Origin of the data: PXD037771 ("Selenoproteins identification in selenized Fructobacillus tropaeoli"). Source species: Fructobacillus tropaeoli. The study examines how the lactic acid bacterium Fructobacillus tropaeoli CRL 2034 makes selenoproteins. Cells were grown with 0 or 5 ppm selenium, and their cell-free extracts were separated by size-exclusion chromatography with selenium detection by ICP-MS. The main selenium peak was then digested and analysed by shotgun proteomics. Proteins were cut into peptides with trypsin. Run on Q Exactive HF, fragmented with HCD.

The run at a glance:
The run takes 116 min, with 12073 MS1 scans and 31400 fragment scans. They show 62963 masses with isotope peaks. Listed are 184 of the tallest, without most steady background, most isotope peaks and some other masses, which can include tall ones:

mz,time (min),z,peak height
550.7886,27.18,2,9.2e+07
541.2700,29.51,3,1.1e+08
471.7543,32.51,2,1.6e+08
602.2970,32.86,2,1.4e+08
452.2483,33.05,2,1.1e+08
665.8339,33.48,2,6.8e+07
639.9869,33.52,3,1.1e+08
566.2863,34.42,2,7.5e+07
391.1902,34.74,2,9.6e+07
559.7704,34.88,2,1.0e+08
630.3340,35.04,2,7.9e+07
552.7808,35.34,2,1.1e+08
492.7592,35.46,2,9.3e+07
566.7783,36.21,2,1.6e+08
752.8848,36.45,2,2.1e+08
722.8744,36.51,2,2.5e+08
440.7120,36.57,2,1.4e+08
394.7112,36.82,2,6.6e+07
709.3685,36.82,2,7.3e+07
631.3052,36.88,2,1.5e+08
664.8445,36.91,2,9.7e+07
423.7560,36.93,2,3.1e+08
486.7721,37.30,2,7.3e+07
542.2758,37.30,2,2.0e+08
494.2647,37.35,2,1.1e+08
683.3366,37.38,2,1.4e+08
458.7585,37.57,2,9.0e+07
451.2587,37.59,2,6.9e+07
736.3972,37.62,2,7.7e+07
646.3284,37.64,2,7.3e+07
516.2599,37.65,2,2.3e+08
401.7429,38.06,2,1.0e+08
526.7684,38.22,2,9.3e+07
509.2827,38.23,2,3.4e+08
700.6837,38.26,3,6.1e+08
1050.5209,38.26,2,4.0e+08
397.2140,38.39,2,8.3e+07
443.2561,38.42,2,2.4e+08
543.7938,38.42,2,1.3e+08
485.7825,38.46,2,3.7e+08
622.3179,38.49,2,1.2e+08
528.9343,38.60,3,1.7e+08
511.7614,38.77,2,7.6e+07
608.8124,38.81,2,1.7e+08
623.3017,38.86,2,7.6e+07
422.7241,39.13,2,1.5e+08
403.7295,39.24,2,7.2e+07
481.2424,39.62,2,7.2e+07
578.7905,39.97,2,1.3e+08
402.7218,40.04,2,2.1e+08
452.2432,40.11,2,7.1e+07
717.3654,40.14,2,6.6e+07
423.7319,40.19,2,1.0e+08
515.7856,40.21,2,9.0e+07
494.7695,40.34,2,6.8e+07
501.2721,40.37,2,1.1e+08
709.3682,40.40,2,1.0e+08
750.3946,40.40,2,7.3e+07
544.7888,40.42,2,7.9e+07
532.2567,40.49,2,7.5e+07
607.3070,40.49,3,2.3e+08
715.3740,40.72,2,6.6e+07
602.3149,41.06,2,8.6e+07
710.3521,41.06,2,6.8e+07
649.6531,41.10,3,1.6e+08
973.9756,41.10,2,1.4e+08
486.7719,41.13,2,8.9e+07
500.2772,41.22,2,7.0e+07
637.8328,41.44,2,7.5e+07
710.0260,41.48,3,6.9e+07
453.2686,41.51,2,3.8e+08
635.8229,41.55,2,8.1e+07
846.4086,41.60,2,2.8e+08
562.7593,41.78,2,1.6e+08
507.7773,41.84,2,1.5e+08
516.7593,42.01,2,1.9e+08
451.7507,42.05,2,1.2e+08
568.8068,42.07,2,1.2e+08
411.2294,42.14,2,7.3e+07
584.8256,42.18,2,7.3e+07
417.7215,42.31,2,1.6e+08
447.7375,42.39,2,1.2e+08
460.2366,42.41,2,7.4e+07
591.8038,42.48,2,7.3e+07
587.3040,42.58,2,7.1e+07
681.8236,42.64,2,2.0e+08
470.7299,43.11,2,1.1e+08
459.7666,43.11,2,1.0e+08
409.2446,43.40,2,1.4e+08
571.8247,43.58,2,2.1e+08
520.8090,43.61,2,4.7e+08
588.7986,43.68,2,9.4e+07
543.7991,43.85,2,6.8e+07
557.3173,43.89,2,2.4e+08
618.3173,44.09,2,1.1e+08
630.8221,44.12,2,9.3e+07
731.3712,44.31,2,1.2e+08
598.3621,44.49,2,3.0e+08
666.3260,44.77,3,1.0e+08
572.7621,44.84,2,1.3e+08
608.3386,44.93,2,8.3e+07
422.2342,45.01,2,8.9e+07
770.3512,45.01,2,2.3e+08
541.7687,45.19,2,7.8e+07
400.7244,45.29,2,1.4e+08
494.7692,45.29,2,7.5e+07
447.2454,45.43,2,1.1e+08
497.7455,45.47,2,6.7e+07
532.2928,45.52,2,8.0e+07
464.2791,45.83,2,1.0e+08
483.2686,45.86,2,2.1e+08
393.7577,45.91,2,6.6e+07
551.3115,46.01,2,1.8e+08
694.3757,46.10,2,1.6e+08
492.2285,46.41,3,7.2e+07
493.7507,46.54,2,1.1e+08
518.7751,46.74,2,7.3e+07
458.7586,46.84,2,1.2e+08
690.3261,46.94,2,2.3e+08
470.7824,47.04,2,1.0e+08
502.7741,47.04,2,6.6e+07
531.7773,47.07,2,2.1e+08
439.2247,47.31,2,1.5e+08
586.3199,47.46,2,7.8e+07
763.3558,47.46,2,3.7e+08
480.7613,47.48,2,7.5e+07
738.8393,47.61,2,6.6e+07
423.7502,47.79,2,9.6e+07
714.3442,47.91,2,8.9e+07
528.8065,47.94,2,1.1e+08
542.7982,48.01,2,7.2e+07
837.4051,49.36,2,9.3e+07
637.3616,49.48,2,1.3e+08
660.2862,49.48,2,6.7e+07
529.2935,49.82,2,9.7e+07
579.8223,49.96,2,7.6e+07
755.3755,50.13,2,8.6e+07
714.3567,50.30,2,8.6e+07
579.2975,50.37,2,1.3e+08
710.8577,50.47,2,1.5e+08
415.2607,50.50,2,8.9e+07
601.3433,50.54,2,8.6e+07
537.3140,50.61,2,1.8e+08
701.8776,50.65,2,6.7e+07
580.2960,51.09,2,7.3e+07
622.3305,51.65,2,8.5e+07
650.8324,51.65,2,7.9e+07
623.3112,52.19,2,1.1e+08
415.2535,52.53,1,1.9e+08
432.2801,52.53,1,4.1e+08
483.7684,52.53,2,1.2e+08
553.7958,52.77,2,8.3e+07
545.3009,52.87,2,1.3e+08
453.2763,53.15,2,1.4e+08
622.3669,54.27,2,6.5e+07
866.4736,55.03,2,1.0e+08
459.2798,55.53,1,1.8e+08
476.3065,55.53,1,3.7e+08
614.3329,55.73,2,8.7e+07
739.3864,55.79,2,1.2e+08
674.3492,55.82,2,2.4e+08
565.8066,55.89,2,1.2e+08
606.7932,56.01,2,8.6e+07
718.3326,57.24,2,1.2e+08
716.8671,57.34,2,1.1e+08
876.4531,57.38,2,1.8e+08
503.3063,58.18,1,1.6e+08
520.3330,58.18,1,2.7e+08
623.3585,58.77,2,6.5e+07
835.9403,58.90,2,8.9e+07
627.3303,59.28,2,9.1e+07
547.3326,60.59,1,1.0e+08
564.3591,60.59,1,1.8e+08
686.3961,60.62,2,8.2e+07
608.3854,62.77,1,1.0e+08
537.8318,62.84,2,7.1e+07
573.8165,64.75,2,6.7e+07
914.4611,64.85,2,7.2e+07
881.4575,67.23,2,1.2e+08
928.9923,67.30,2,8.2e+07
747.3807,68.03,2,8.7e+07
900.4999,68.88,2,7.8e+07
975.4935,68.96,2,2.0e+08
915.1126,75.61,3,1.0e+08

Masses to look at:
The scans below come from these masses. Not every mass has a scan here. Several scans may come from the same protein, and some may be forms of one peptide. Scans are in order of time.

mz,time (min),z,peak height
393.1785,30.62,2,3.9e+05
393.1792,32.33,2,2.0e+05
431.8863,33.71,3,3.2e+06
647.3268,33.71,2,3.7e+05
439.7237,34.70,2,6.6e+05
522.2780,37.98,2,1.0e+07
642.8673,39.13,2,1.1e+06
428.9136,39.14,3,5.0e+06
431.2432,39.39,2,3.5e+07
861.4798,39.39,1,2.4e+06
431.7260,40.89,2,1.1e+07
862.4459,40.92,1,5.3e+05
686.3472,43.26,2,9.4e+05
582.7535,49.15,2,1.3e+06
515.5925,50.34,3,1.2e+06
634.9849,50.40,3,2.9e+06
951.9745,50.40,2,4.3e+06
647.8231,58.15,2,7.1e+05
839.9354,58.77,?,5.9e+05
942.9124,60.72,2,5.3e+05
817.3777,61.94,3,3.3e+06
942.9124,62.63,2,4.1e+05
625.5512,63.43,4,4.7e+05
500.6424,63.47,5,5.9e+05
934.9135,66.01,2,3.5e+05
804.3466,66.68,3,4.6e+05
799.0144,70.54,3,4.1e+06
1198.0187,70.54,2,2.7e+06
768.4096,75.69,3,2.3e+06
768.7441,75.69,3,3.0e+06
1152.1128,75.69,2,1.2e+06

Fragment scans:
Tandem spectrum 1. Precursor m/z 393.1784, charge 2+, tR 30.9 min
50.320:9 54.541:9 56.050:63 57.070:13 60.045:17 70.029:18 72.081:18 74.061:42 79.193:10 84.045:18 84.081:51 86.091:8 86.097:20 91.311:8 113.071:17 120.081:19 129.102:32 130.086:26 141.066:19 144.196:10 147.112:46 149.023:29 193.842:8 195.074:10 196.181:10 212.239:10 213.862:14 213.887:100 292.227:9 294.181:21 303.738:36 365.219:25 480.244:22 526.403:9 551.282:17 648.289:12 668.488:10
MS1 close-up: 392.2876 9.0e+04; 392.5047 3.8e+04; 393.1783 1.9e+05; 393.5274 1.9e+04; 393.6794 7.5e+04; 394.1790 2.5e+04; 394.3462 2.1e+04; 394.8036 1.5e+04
Candidate sequences:
1) M[Oxidation]SADAFK (99%)
Source protein: Threonine--tRNA ligase (thrS, A0A3F3GWV5)
Ion assignments: 147.112 (y1) | 294.181 (y2) | 365.219 (y3) | 480.244 (y4) | 551.282 (y5) | 129.102 (y1-H2O) | 130.086 (y1-NH3) | 60.045 (Imm-S) | 84.081 (Imm-K-NH3) | 120.081 (Imm-F)

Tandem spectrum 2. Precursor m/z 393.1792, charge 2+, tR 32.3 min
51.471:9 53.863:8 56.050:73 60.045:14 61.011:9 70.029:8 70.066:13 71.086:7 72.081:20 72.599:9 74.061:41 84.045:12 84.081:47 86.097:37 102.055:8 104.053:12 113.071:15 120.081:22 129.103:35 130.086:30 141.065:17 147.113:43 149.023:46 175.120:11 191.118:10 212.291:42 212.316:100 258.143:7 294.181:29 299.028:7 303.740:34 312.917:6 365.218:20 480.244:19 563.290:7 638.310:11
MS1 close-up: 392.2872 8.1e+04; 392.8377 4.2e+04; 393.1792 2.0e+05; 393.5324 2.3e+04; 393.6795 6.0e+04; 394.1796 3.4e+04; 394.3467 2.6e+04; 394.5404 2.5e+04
Same precursor as scan 1. Recurring here: scan 1's y1, y2, y3 and y4.
Candidate sequences:
1) M[Oxidation]SADAFK (99%)
Source protein: Threonine--tRNA ligase (thrS, A0A3F3GWV5)
Ion assignments: 147.113 (y1) | 294.181 (y2) | 365.218 (y3) | 480.244 (y4) | 638.310 (y6) | 129.103 (y1-H2O) | 130.086 (y1-NH3) | 60.045 (Imm-S) | 84.081 (Imm-K-NH3) | 104.053 (Imm-M) | 120.081 (Imm-F)

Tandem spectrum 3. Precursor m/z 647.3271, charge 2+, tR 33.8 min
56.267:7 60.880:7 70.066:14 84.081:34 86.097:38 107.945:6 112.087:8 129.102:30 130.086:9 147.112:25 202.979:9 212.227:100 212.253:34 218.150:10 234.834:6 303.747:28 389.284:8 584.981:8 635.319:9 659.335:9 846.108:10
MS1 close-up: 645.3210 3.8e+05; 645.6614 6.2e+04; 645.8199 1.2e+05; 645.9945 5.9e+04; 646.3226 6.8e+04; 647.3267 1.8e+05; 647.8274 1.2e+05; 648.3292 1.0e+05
Candidate sequences:
1) LSYRDPENTAK (90%)
Source protein: Threonine--tRNA ligase (thrS, A0A3F3GWV5)
Ion assignments: 147.112 (y1) | 218.150 (y2) | 659.335 (y6) | 635.319 (b5) | 129.102 (y1-H2O) | 130.086 (y1-NH3) | 70.066 (Imm-P) | 84.081 (Imm-K-NH3) | 86.097 (Imm-L/I) | 112.087 (Imm-R-NH3)

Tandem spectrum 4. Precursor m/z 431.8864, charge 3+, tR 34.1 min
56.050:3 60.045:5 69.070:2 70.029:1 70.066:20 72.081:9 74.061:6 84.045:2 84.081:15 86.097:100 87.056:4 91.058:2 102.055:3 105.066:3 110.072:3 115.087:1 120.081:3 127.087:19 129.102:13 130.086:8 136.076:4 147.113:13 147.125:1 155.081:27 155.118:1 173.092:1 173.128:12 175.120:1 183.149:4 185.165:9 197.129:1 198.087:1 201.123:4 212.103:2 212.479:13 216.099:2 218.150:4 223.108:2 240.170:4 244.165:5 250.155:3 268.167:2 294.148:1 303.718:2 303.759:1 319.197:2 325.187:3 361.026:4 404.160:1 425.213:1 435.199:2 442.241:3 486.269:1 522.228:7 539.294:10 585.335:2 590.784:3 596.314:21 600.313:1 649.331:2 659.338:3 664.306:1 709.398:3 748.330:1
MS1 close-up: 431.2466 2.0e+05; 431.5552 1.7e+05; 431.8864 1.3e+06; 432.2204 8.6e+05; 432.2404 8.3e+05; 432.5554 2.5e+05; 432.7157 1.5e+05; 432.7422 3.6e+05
Same neutral mass as scan 3, in a different charge state and at about the same time. Recurring here: scan 3's y1, y2 and y6.
Candidate sequences:
1) LSYRDPENTAK (99%)
Source protein: Threonine--tRNA ligase (thrS, A0A3F3GWV5)
Ion assignments: 147.113 (y1) | 74.061 (y1 2+) | 218.150 (y2) | 319.197 (y3) | 659.338 (y6) | 590.784 (y10 2+) | 201.123 (b2) | 129.102 (y1-H2O) | 130.086 (y1-NH3) | 173.128 (a2) | 155.081 (int(TA-H2O)) | 173.092 (int(TA)) | 198.087 (int(NT-H2O)) | 216.099 (int(NT)) | 435.199 (int(YRD)) | 522.228 (int(SYRD)) | 60.045 (Imm-S) | 70.066 (Imm-P) | 84.045 (Imm-E-H2O) | 84.081 (Imm-K-NH3) | 86.097 (Imm-L/I) | 87.056 (Imm-N) | 102.055 (Imm-E) | 136.076 (Imm-Y)

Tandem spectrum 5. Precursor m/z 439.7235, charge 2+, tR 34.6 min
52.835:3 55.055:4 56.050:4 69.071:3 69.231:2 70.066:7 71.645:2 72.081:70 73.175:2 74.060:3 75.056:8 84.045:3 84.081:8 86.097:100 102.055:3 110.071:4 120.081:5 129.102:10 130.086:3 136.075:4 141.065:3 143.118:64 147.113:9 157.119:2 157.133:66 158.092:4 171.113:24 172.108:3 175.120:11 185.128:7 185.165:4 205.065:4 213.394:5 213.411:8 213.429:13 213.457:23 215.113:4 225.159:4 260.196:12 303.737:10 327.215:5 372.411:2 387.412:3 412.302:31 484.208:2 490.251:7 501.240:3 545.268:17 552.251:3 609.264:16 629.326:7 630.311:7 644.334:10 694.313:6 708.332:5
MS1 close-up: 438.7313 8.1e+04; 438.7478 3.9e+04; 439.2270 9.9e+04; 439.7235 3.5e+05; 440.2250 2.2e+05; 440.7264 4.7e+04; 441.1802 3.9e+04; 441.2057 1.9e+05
Candidate sequences:
1) GIVGTM[Oxidation]ER (98%)
Source protein: Threonine--tRNA ligase (thrS, A0A3F3GWV5)
Ion assignments: 175.120 (y1) | 552.251 (y4) | 609.264 (y5) | 708.332 (y6) | 171.113 (b2) | 158.092 (y1-NH3) | 545.268 (y5-CH4SO) | 644.334 (y6-CH4SO) | 143.118 (a2) | 72.081 (Imm-V) | 74.060 (Imm-T) | 84.045 (Imm-E-H2O) | 86.097 (Imm-L/I) | 102.055 (Imm-E)

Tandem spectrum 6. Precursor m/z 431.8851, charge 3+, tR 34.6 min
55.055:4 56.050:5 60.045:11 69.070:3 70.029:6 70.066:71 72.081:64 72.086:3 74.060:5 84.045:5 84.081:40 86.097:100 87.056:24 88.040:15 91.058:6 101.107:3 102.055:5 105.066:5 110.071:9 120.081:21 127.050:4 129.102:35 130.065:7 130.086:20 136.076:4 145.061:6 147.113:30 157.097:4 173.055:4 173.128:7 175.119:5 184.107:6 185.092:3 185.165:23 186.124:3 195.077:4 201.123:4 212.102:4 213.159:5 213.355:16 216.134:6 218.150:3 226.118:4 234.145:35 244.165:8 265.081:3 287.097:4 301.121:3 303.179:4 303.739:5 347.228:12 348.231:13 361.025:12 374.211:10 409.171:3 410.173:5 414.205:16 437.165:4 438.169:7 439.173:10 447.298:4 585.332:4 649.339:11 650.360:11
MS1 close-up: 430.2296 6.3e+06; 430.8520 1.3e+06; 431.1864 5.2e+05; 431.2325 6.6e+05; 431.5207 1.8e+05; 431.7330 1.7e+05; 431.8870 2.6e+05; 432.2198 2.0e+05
Same precursor as scan 4. The peaks in common include scan 4's b2, y1, y1 2+ and y2.
Candidate sequences:
1) LSYRDPENTAK (80%)
2) something else (20%)
Source protein: Threonine--tRNA ligase (thrS, A0A3F3GWV5), if the peptide is right
Ion assignments: 147.113 (y1) | 74.060 (y1 2+) | 218.150 (y2) | 201.123 (b2) | 129.102 (y1-H2O) | 130.086 (y1-NH3) | 173.128 (a2) | 60.045 (Imm-S) | 70.066 (Imm-P) | 84.045 (Imm-E-H2O) | 84.081 (Imm-K-NH3) | 86.097 (Imm-L/I) | 87.056 (Imm-N) | 88.040 (Imm-D) | 101.107 (Imm-K) | 102.055 (Imm-E) | 136.076 (Imm-Y)

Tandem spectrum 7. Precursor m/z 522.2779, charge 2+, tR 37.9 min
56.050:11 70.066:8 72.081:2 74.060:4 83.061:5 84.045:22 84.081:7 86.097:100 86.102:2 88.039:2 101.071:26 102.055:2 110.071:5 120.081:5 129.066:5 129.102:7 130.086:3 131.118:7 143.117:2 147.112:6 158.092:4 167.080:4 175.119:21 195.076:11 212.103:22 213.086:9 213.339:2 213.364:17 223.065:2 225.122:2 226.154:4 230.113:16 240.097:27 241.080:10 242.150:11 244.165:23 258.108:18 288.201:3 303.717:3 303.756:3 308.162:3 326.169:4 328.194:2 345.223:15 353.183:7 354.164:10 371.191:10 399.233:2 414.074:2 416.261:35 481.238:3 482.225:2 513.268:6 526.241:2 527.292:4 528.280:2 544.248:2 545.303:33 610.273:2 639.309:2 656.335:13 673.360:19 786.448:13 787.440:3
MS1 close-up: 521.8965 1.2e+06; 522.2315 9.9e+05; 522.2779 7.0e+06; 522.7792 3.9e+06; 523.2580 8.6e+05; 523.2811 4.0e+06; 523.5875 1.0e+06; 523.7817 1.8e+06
Candidate sequences:
1) QELQEAGLR (99%)
Source protein: Threonine--tRNA ligase (thrS, A0A3F3GWV5)
Ion assignments: 175.119 (y1) | 288.201 (y2) | 345.223 (y3) | 416.261 (y4) | 545.303 (y5) | 673.360 (y6) | 786.448 (y7) | 258.108 (b2) | 371.191 (b3) | 158.092 (y1-NH3) | 328.194 (y3-NH3) | 399.233 (y4-NH3) | 527.292 (y5-H2O) | 528.280 (y5-NH3) | 656.335 (y6-NH3) | 240.097 (b2-H2O) | 241.080 (b2-NH3) | 353.183 (b3-H2O) | 354.164 (b3-NH3) | 481.238 (b4-H2O) | 482.225 (b4-NH3) | 101.071 (a1) | 230.113 (a2) | 513.268 (precursor-H2O 2+) | 129.066 (int(AG)) | 242.150 (int(LQ)) | 84.045 (Imm-E-H2O) | 86.097 (Imm-L/I) | 102.055 (Imm-E)

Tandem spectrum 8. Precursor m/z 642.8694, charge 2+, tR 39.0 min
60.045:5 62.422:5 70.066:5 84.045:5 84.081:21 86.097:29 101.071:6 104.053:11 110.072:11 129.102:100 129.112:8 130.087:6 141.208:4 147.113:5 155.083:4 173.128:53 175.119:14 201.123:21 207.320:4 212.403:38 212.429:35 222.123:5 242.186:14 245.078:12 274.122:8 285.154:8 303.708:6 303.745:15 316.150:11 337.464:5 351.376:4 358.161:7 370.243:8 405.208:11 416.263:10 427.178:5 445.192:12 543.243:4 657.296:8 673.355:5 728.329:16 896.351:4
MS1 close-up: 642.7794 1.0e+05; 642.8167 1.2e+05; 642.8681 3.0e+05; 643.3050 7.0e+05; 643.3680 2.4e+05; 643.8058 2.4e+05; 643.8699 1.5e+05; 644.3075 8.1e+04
Against scan 7, this peptide measures about 241.18 Da heavier. The peaks in common include that scan's y1, y4 and y6.
Candidate sequences:
1) IKQELQEAGLR (90%)
Source protein: Threonine--tRNA ligase (thrS, A0A3F3GWV5)
Ion assignments: 175.119 (y1) | 416.263 (y4) | 673.355 (y6) | 242.186 (b2) | 370.243 (b3) | 84.045 (Imm-E-H2O) | 84.081 (Imm-K-NH3) | 86.097 (Imm-L/I) | 101.071 (Imm-Q) | 129.112 (Imm-R)
Likely interfering peptide: SLDEIAHDTER/2 at m/z 643.30, with 201.123 (b2) | 316.150 (b3) | 405.208 (y3) | 445.192 (b4) | 657.296 (y5) | 728.329 (y6)

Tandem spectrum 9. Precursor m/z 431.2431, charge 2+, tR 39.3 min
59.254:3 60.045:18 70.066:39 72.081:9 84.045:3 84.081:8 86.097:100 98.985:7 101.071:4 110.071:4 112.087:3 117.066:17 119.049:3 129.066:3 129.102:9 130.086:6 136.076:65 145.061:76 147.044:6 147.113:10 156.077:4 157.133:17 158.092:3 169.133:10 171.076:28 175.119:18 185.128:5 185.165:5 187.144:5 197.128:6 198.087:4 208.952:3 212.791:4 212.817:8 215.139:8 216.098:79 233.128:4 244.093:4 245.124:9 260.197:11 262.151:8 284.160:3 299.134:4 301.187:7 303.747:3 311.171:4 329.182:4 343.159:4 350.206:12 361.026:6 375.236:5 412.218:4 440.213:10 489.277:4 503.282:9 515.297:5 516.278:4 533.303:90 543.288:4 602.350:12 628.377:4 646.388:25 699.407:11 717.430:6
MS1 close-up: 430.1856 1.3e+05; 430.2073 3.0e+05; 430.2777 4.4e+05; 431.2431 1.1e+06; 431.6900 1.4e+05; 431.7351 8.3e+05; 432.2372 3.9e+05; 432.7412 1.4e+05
Candidate sequences:
1) SGALTGLSR (99%)
Source protein: Threonine--tRNA ligase (thrS, A0A3F3GWV5)
Ion assignments: 175.119 (y1) | 262.151 (y2) | 375.236 (y3) | 533.303 (y5) | 646.388 (y6) | 717.430 (y7) | 145.061 (b2) | 216.098 (b3) | 329.182 (b4) | 158.092 (y1-NH3) | 245.124 (y2-NH3) | 515.297 (y5-H2O) | 516.278 (y5-NH3) | 628.377 (y6-H2O) | 198.087 (b3-H2O) | 311.171 (b4-H2O) | 412.218 (b5-H2O) | 60.045 (a1) | 117.066 (a2) | 301.187 (a4) | 101.071 (int(GA-CO)) | 129.066 (int(GA)) | 157.133 (int(AL-CO)) | 185.128 (int(AL)) | 187.144 (int(LT-CO)) | 197.128 (int(LT-H2O)) | 215.139 (int(LT)) | 86.097 (Imm-L/I) | 112.087 (Imm-R-NH3)

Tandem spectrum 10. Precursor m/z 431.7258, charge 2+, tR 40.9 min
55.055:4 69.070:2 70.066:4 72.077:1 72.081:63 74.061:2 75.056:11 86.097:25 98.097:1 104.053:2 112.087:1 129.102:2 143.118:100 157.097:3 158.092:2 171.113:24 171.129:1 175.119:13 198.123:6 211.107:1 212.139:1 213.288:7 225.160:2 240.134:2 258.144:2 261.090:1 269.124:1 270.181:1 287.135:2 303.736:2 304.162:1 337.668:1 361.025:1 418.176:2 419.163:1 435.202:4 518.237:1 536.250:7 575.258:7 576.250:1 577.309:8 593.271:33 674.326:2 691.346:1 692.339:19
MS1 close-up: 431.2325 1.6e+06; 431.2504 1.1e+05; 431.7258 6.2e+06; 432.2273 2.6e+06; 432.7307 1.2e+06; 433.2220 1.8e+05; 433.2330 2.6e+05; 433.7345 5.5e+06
Compared with scan 5, this peptide measures about 16.00 Da lighter. The peaks in common include that scan's b2 and y1. Moved by the same mass: scan 5's y4 to 536.250, y5 to 593.271, y6 to 692.339.
Candidate sequences:
1) GIVGTMER (99%)
Source protein: Threonine--tRNA ligase (thrS, A0A3F3GWV5)
Ion assignments: 175.119 (y1) | 304.162 (y2) | 435.202 (y3) | 536.250 (y4) | 593.271 (y5) | 692.339 (y6) | 171.113 (b2) | 270.181 (b3) | 158.092 (y1-NH3) | 287.135 (y2-NH3) | 418.176 (y3-NH3) | 518.237 (y4-H2O) | 575.258 (y5-H2O) | 576.250 (y5-NH3) | 674.326 (y6-H2O) | 337.668 (y6-H2O 2+) | 143.118 (a2) | 129.102 (int(VG-CO)) | 157.097 (int(VG)) | 240.134 (int(VGT-H2O)) | 258.144 (int(VGT)) | 261.090 (int(ME)) | 419.163 (int(GTME)) | 72.081 (Imm-V) | 74.061 (Imm-T) | 86.097 (Imm-L/I) | 104.053 (Imm-M) | 112.087 (Imm-R-NH3)

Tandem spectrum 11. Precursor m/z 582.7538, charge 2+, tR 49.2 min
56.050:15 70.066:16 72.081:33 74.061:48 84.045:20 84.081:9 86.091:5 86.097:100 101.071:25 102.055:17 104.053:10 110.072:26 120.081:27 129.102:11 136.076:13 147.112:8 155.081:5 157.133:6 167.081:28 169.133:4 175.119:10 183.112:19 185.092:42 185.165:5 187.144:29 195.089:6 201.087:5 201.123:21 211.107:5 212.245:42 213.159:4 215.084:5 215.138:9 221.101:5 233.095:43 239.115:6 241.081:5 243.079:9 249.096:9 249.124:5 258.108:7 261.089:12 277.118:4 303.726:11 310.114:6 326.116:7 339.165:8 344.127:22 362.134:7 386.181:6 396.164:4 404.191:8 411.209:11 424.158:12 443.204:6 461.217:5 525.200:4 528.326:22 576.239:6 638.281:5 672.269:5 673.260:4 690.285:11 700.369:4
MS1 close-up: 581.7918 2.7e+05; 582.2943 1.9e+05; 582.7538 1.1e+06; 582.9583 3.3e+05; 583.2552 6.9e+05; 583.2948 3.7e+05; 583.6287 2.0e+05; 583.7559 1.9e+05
Candidate sequences:
1) EMTLNDGHTF (95%)
Source protein: Threonine--tRNA ligase (thrS, A0A3F3GWV5)
Ion assignments: 404.191 (y3) | 461.217 (y4) | 576.239 (y5) | 690.285 (y6) | 261.089 (b2) | 362.134 (b3) | 249.124 (y2-H2O) | 386.181 (y3-H2O) | 443.204 (y4-H2O) | 672.269 (y6-H2O) | 673.260 (y6-NH3) | 243.079 (b2-H2O) | 344.127 (b3-H2O) | 102.055 (a1) | 233.095 (a2) | 310.114 (int(DGH)) | 424.158 (int(NDGH)) | 74.061 (Imm-T) | 84.045 (Imm-E-H2O) | 86.097 (Imm-L/I) | 104.053 (Imm-M) | 110.072 (Imm-H) | 120.081 (Imm-F)

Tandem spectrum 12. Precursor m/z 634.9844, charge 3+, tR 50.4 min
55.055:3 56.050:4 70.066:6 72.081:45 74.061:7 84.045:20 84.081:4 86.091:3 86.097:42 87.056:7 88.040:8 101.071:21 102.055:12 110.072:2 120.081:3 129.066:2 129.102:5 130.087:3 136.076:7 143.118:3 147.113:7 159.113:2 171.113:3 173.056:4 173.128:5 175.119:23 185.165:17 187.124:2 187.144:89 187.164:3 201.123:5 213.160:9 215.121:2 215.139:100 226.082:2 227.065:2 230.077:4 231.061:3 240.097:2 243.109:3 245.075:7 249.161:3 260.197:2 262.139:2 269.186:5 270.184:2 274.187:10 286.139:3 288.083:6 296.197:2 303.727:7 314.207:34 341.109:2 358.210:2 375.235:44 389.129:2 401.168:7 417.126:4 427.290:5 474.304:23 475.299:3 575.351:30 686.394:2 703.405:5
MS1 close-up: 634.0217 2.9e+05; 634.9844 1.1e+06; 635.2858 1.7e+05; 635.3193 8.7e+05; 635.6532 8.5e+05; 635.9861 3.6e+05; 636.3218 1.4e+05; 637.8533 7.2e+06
Candidate sequences:
1) TLVLGDDEQDNQTVTVR (99%)
Source protein: Threonine--tRNA ligase (thrS, A0A3F3GWV5)
Ion assignments: 175.119 (y1) | 274.187 (y2) | 375.235 (y3) | 474.304 (y4) | 575.351 (y5) | 703.405 (y6) | 215.139 (b2) | 314.207 (b3) | 427.290 (b4) | 358.210 (y3-NH3) | 296.197 (b3-H2O) | 74.061 (a1) | 187.144 (a2) | 143.118 (int(LG-CO)) | 171.113 (int(LG)) | 173.056 (int(GD)) | 173.128 (int(TV-CO)) | 185.165 (int(LV-CO)) | 201.123 (int(TV)) | 213.160 (int(LV)) | 227.065 (int(DE-H2O)) | 230.077 (int(DN)) | 231.061 (int(DD)) | 243.109 (int(NQ)) | 245.075 (int(DE)) | 286.139 (int(LGD)) | 288.083 (int(GDD)) | 401.168 (int(LGDD)) | 417.126 (int(GDDE)) | 72.081 (Imm-V) | 84.045 (Imm-E-H2O) | 86.097 (Imm-L/I) | 87.056 (Imm-N) | 88.040 (Imm-D) | 101.071 (Imm-Q) | 102.055 (Imm-E)

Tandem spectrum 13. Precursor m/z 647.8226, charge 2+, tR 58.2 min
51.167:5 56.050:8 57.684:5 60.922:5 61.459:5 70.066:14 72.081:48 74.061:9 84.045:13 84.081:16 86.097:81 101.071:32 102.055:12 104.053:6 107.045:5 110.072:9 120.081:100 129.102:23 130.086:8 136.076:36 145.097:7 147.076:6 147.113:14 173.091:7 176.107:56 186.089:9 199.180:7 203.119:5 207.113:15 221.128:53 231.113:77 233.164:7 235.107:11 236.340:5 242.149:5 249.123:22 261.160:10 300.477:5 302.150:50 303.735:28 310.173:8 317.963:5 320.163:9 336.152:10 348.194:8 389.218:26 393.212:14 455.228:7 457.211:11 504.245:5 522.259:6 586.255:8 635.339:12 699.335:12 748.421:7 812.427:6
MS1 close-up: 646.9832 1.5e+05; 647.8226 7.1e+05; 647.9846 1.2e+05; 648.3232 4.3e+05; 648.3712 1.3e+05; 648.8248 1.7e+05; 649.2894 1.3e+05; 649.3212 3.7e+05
Candidate sequences:
1) FTAYLIEM[Oxidation]YK (99%)
Source protein: Threonine--tRNA ligase (thrS, A0A3F3GWV5)
Ion assignments: 147.113 (y1) | 310.173 (y2) | 457.211 (y3) | 586.255 (y4) | 699.335 (y5) | 812.427 (y6) | 249.123 (b2) | 320.163 (b3) | 129.102 (y1-H2O) | 130.086 (y1-NH3) | 393.212 (y3-CH4SO) | 522.259 (y4-CH4SO) | 635.339 (y5-CH4SO) | 748.421 (y6-CH4SO) | 231.113 (b2-H2O) | 302.150 (b3-H2O) | 221.128 (a2) | 145.097 (int(TA-CO)) | 173.091 (int(TA)) | 207.113 (int(AY-CO)) | 235.107 (int(AY)) | 336.152 (int(TAY)) | 348.194 (int(AYL)) | 74.061 (Imm-T) | 84.045 (Imm-E-H2O) | 84.081 (Imm-K-NH3) | 86.097 (Imm-L/I) | 102.055 (Imm-E) | 104.053 (Imm-M) | 120.081 (Imm-F) | 136.076 (Imm-Y)

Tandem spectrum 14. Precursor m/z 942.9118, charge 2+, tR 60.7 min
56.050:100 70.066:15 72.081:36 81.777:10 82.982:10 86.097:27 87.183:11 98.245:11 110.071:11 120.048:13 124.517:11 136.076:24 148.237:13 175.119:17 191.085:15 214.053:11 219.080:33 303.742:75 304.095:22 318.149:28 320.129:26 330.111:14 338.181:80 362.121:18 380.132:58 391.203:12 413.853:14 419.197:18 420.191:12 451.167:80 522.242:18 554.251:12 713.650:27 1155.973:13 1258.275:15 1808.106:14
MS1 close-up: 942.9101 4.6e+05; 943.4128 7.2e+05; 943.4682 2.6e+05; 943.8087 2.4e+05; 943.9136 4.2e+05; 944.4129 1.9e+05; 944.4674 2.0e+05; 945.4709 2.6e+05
Candidate sequences:
1) MTM[Oxidation]AVYEDFNITDYR (50%)
2) M[Oxidation]TMAVYEDFNITDYR (40%)
Localization is not certain.
Source protein: Threonine--tRNA ligase (thrS, A0A3F3GWV5)
Ion assignments (best match): 175.119 (y1) | 338.181 (y2) | 554.251 (y4) | 522.242 (y8 2+) | 380.132 (b3) | 451.167 (b4) | 362.121 (b3-H2O) | 191.085 (int(M[Oxidation]A-CO)) | 219.080 (int(M[Oxidation]A)) | 318.149 (int(M[Oxidation]AV)) | 320.129 (int(TM[Oxidation]A)) | 419.197 (int(TM[Oxidation]AV)) | 72.081 (Imm-V) | 86.097 (Imm-L/I) | 136.076 (Imm-Y)

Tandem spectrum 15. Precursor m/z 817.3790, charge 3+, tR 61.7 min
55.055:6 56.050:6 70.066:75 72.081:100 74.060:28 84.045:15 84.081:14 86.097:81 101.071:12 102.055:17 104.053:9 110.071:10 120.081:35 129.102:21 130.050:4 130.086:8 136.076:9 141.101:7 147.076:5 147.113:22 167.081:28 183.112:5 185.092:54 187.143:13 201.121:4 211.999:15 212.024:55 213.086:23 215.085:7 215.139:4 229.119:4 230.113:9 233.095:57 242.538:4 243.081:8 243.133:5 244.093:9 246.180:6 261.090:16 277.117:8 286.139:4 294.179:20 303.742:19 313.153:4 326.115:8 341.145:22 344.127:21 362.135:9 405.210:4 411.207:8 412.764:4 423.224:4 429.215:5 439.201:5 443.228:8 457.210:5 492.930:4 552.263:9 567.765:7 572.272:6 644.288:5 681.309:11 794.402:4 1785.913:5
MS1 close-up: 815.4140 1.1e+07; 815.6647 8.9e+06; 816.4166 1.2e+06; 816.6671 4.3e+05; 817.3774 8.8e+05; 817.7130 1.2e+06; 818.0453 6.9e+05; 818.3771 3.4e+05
Candidate sequences:
1) EMTLNDGHTFVAPDQLEEEFK (90%)
Source protein: Threonine--tRNA ligase (thrS, A0A3F3GWV5)
Ion assignments: 147.113 (y1) | 74.060 (y1 2+) | 294.179 (y2) | 423.224 (y3) | 552.263 (y4) | 681.309 (y5) | 794.402 (y6) | 567.765 (y9 2+) | 261.090 (b2) | 362.135 (b3) | 129.102 (y1-H2O) | 130.086 (y1-NH3) | 405.210 (y3-H2O) | 243.081 (b2-H2O) | 344.127 (b3-H2O) | 457.210 (b4-H2O) | 102.055 (a1) | 233.095 (a2) | 185.092 (int(PD-CO)) | 187.143 (int(TL-CO)) | 213.086 (int(PD)) | 215.139 (int(TL)) | 243.133 (int(LE)) | 244.093 (int(DQ)) | 277.117 (int(EF)) | 341.145 (int(PDQ)) | 70.066 (Imm-P) | 72.081 (Imm-V) | 84.045 (Imm-E-H2O) | 84.081 (Imm-K-NH3) | 86.097 (Imm-L/I) | 101.071 (Imm-Q) | 104.053 (Imm-M) | 110.071 (Imm-H) | 120.081 (Imm-F)

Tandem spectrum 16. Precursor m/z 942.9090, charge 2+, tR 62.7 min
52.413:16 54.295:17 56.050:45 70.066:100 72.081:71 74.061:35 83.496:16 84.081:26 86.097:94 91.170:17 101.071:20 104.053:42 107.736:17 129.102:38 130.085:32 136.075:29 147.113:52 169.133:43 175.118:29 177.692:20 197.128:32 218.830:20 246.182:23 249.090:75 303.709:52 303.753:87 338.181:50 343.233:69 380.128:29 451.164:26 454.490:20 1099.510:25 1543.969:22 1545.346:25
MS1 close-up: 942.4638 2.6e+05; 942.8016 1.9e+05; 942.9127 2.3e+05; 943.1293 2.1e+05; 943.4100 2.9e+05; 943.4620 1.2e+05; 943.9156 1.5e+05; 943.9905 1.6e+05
Candidate sequences:
1) M[Oxidation]TMAVYEDFNITDYR (85%)
2) something else (15%)
Source protein: Threonine--tRNA ligase (thrS, A0A3F3GWV5)
Ion assignments: 175.118 (y1) | 338.181 (y2) | 249.090 (b2) | 380.128 (b3) | 451.164 (b4) | 72.081 (Imm-V) | 74.061 (Imm-T) | 86.097 (Imm-L/I) | 104.053 (Imm-M) | 136.075 (Imm-Y)

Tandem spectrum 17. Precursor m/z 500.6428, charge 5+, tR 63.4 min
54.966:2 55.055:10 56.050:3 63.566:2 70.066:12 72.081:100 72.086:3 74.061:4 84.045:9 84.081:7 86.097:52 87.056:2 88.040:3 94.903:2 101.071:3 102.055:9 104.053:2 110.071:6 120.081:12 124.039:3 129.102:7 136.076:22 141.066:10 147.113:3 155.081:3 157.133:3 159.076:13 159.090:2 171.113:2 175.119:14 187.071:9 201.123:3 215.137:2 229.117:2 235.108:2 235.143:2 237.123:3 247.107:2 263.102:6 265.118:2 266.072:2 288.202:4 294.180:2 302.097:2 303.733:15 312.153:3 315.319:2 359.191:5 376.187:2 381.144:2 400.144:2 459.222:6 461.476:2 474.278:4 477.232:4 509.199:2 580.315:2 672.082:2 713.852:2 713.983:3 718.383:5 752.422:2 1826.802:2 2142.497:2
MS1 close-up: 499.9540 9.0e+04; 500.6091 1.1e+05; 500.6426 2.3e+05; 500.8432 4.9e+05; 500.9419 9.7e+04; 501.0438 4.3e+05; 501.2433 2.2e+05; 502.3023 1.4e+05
Candidate sequences:
1) FDLTYVGEDGQDNHRPVMLHR (90%)
Source protein: Threonine--tRNA ligase (thrS, A0A3F3GWV5)
Ion assignments: 175.119 (y1) | 752.422 (y6) | 580.315 (y9 2+) | 263.102 (b2) | 376.187 (b3) | 477.232 (b4) | 459.222 (b4-H2O) | 1826.802 (b16-H2O) | 235.108 (a2) | 159.076 (int(GE-CO)) | 187.071 (int(GE)) | 201.123 (int(DL-CO)) | 215.137 (int(LT)) | 229.117 (int(DL)) | 237.123 (int(TY-CO)) | 247.107 (int(TY-H2O)) | 265.118 (int(TY)) | 302.097 (int(GED)) | 70.066 (Imm-P) | 72.081 (Imm-V) | 74.061 (Imm-T) | 84.045 (Imm-E-H2O) | 86.097 (Imm-L/I) | 87.056 (Imm-N) | 88.040 (Imm-D) | 101.071 (Imm-Q) | 102.055 (Imm-E) | 104.053 (Imm-M) | 110.071 (Imm-H) | 120.081 (Imm-F) | 136.076 (Imm-Y)

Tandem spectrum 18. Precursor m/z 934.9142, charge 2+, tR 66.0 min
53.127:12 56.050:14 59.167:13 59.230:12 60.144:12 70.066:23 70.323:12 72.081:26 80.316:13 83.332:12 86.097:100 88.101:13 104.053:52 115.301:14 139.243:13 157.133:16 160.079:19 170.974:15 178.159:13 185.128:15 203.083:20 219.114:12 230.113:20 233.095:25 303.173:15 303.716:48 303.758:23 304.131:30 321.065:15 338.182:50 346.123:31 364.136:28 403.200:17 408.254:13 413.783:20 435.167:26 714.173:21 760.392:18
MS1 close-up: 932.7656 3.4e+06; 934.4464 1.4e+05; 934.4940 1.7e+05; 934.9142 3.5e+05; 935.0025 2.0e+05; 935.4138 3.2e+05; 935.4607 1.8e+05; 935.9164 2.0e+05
Relative to scan 16, this peptide measures about 15.99 Da lighter. Shared peaks include that scan's y2. Shifted by that mass: that scan's b2 to 233.095, b3 to 364.136, b4 to 435.167.
Candidate sequences:
1) MTMAVYEDFNITDYR (90%)
Source protein: Threonine--tRNA ligase (thrS, A0A3F3GWV5)
Ion assignments: 338.182 (y2) | 233.095 (b2) | 364.136 (b3) | 435.167 (b4) | 346.123 (b3-H2O) | 304.131 (int(TMA)) | 403.200 (int(TMAV)) | 72.081 (Imm-V) | 86.097 (Imm-L/I) | 104.053 (Imm-M)

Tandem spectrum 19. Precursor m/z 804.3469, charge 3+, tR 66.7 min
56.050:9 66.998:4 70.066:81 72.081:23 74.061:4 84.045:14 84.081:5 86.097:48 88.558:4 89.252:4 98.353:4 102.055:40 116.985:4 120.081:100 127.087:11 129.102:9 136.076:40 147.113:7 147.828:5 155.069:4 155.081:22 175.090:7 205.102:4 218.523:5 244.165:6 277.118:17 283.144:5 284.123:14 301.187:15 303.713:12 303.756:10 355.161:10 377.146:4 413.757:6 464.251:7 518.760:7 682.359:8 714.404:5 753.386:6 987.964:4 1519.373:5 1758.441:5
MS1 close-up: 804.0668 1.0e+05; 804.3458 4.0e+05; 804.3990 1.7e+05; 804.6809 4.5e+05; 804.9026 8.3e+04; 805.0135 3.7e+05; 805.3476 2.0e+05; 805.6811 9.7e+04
Candidate sequences:
1) AMDDM[Oxidation]GLDYFEAPGEAAFYGPK (50%)
2) AM[Oxidation]DDMGLDYFEAPGEAAFYGPK (35%)
Localization is not certain.
Source protein: Threonine--tRNA ligase (thrS, A0A3F3GWV5)
Ion assignments (best match): 147.113 (y1) | 74.061 (y1 2+) | 244.165 (y2) | 301.187 (y3) | 464.251 (y4) | 682.359 (y6) | 753.386 (y7) | 518.760 (y10 2+) | 129.102 (y1-H2O) | 175.090 (a2) | 127.087 (int(PG-CO)) | 155.081 (int(PG)) | 277.118 (int(FE)) | 284.123 (int(PGE)) | 355.161 (int(EAPG)) | 70.066 (Imm-P) | 84.045 (Imm-E-H2O) | 84.081 (Imm-K-NH3) | 86.097 (Imm-L/I) | 102.055 (Imm-E) | 120.081 (Imm-F) | 136.076 (Imm-Y)

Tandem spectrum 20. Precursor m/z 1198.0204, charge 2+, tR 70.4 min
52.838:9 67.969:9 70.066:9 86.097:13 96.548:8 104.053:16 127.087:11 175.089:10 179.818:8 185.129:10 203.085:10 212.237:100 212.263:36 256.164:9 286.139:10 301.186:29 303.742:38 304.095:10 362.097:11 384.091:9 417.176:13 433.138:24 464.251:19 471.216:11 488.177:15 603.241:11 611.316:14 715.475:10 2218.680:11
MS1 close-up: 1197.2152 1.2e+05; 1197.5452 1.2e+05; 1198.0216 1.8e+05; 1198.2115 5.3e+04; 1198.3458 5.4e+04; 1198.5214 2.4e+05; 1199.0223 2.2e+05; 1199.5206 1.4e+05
Candidate sequences:
1) AMDDMGLDYFEAPGEAAFYGPK (60%)
2) something else (40%)
Source protein: Threonine--tRNA ligase (thrS, A0A3F3GWV5), if the peptide is right
Ion assignments: 301.186 (y3) | 464.251 (y4) | 611.316 (y5) | 203.085 (b2) | 433.138 (b4) | 175.089 (a2) | 286.139 (int(GLD)) | 304.095 (int(DMG)) | 417.176 (int(DMGL)) | 70.066 (Imm-P) | 86.097 (Imm-L/I) | 104.053 (Imm-M)

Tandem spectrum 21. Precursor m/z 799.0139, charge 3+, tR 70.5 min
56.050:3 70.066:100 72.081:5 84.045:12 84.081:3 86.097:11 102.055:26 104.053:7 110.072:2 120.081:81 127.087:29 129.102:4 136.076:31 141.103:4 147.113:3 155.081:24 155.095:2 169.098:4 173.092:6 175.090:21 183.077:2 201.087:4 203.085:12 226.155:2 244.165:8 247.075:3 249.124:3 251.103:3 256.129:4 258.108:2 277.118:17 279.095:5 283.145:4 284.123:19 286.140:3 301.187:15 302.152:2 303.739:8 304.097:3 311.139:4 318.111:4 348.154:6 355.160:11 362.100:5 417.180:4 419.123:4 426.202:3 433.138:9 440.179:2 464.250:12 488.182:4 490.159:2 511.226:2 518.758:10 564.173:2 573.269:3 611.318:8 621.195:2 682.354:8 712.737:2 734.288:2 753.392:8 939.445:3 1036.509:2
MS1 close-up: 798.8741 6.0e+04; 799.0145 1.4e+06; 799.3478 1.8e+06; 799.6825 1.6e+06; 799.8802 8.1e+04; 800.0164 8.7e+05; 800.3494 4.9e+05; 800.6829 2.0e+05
Candidate sequences:
1) AMDDMGLDYFEAPGEAAFYGPK (99%)
Source protein: Threonine--tRNA ligase (thrS, A0A3F3GWV5)
Ion assignments: 147.113 (y1) | 244.165 (y2) | 301.187 (y3) | 464.250 (y4) | 611.318 (y5) | 682.354 (y6) | 753.392 (y7) | 1036.509 (y10) | 518.758 (y10 2+) | 203.085 (b2) | 318.111 (b3) | 433.138 (b4) | 564.173 (b5) | 621.195 (b6) | 734.288 (b7) | 129.102 (y1-H2O) | 226.155 (y2-H2O) | 175.090 (a2) | 127.087 (int(PG-CO)) | 141.103 (int(AP-CO)) | 155.081 (int(PG)) | 169.098 (int(AP)) | 173.092 (int(EA-CO)) | 183.077 (int(EA-H2O)) | 201.087 (int(EA)) | 247.075 (int(MD)) | 249.124 (int(FE-CO)) | 251.103 (int(DY-CO)) | 258.108 (int(GEA)) | 277.118 (int(FE)) | 279.095 (int(DY)) | 283.145 (int(YF-CO)) | 284.123 (int(PGE)) | 286.140 (int(GLD)) | 302.152 (int(MGL)) | 304.097 (int(DMG)) | 311.139 (int(YF)) | 348.154 (int(FEA)) | 355.160 (int(EAPG)) | 362.100 (int(MDD)) | 417.180 (int(DMGL)) | 419.123 (int(DDMG)) | 440.179 (int(YFE)) | 573.269 (int(PGEAAF)) | 70.066 (Imm-P) | 84.045 (Imm-E-H2O) | 84.081 (Imm-K-NH3) | 86.097 (Imm-L/I) | 102.055 (Imm-E) | 104.053 (Imm-M) | 120.081 (Imm-F) | 136.076 (Imm-Y)

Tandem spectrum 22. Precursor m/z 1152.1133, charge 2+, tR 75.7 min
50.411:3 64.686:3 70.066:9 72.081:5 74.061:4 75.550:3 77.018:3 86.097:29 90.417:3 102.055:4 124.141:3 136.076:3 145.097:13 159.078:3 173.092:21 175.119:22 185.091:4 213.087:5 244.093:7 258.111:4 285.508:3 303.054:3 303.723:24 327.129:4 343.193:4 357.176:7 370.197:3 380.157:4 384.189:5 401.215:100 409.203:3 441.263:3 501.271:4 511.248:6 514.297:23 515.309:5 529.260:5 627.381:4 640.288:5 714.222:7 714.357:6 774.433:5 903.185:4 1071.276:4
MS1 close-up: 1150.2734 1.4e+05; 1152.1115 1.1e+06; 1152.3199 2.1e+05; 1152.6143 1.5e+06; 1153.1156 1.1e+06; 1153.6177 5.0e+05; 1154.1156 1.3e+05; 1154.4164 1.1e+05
Candidate sequences:
1) TALGGEETLSTIQLDFLLPER (90%)
Source protein: Threonine--tRNA ligase (thrS, A0A3F3GWV5)
Ion assignments: 175.119 (y1) | 401.215 (y3) | 514.297 (y4) | 627.381 (y5) | 173.092 (b2) | 343.193 (b4) | 529.260 (b6) | 384.189 (y3-NH3) | 511.248 (b6-H2O) | 640.288 (b7-H2O) | 74.061 (a1) | 145.097 (a2) | 244.093 (int(GGE)) | 357.176 (int(QLD)) | 70.066 (Imm-P) | 86.097 (Imm-L/I) | 102.055 (Imm-E)

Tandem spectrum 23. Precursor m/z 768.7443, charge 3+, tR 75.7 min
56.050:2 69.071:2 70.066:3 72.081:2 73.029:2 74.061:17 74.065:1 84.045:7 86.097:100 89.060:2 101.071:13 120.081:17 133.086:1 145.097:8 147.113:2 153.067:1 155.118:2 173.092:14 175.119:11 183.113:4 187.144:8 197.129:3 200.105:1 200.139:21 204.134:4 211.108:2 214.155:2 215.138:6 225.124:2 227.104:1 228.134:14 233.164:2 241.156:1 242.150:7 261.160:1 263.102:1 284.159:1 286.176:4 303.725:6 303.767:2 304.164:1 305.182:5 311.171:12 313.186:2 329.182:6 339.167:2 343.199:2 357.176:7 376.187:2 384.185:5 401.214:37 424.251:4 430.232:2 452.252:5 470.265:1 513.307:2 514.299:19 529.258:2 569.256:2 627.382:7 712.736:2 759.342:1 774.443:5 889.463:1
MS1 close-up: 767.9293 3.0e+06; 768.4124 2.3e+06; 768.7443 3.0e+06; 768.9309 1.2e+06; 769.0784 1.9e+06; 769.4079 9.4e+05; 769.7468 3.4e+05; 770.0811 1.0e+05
Candidate sequences:
1) TALGGEETLSTIQLDFLLPER isolated at M+1 (99%)
Source protein: Threonine--tRNA ligase (thrS, A0A3F3GWV5)
Ion assignments: 175.119 (y1) | 304.164 (y2) | 401.214 (y3) | 514.299 (y4) | 627.382 (y5) | 774.443 (y6) | 889.463 (y7) | 173.092 (b2) | 286.176 (b3) | 343.199 (b4) | 529.258 (b6) | 759.342 (b8) | 384.185 (y3-NH3) | 74.061 (a1) | 145.097 (a2) | 187.144 (int(TL-CO)) | 197.129 (int(TL-H2O)) | 214.155 (int(IQ-CO)) | 215.138 (int(TL)) | 227.104 (int(PE)) | 228.134 (int(LGG)) | 233.164 (int(FL-CO)) | 242.150 (int(IQ)) | 261.160 (int(FL)) | 263.102 (int(DF)) | 357.176 (int(QLD)) | 376.187 (int(LDF)) | 430.232 (int(STIQ)) | 70.066 (Imm-P) | 84.045 (Imm-E-H2O) | 86.097 (Imm-L/I) | 101.071 (Imm-Q) | 120.081 (Imm-F)

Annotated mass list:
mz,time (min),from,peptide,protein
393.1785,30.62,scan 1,M[Oxidation]SADAFK,thrS
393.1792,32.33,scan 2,M[Oxidation]SADAFK,thrS
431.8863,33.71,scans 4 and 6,LSYRDPENTAK,thrS
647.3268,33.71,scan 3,LSYRDPENTAK,thrS
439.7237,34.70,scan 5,GIVGTM[Oxidation]ER,thrS
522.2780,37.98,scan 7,QELQEAGLR,thrS
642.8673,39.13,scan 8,IKQELQEAGLR,thrS
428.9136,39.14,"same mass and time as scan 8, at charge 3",IKQELQEAGLR,thrS
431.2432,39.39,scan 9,SGALTGLSR,thrS
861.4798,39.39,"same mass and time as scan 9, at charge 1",SGALTGLSR,thrS
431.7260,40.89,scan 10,GIVGTMER,thrS
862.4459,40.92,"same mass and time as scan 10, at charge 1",GIVGTMER,thrS
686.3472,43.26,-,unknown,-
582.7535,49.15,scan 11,EMTLNDGHTF,thrS
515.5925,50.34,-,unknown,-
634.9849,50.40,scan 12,TLVLGDDEQDNQTVTVR,thrS
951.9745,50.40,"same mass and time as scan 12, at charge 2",TLVLGDDEQDNQTVTVR,thrS
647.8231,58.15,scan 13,FTAYLIEM[Oxidation]YK,thrS
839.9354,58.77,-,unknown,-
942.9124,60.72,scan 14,MTM[Oxidation]AVYEDFNITDYR (site uncertain),thrS
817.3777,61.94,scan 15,EMTLNDGHTFVAPDQLEEEFK,thrS
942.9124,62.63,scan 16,M[Oxidation]TMAVYEDFNITDYR,thrS
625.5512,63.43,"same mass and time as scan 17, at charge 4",FDLTYVGEDGQDNHRPVMLHR,thrS
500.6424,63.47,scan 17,FDLTYVGEDGQDNHRPVMLHR,thrS
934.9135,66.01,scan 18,MTMAVYEDFNITDYR,thrS
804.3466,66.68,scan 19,AMDDM[Oxidation]GLDYFEAPGEAAFYGPK (site uncertain),thrS
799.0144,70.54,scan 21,AMDDMGLDYFEAPGEAAFYGPK,thrS
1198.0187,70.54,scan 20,AMDDMGLDYFEAPGEAAFYGPK (uncertain),"thrS, if the peptide is right"
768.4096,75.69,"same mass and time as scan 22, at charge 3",TALGGEETLSTIQLDFLLPER,thrS
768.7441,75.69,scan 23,TALGGEETLSTIQLDFLLPER isolated at M+1,thrS
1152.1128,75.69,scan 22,TALGGEETLSTIQLDFLLPER,thrS

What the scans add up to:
- Scans 1, 2, 3, 4, 5, 7, 8, 9, 10, 11, 12, 13, 14, 15, 16, 17, 18, 19, 21, 22 and 23: 14 peptides of Threonine--tRNA ligase (thrS, A0A3F3GWV5). These scans cover residues 373-381, 384-404, 409-423, 426-436, 454-475, 482-541, 570-580, 605-621 and 631-637 of its 652 residues. Scans 6 and 20 may belong here too.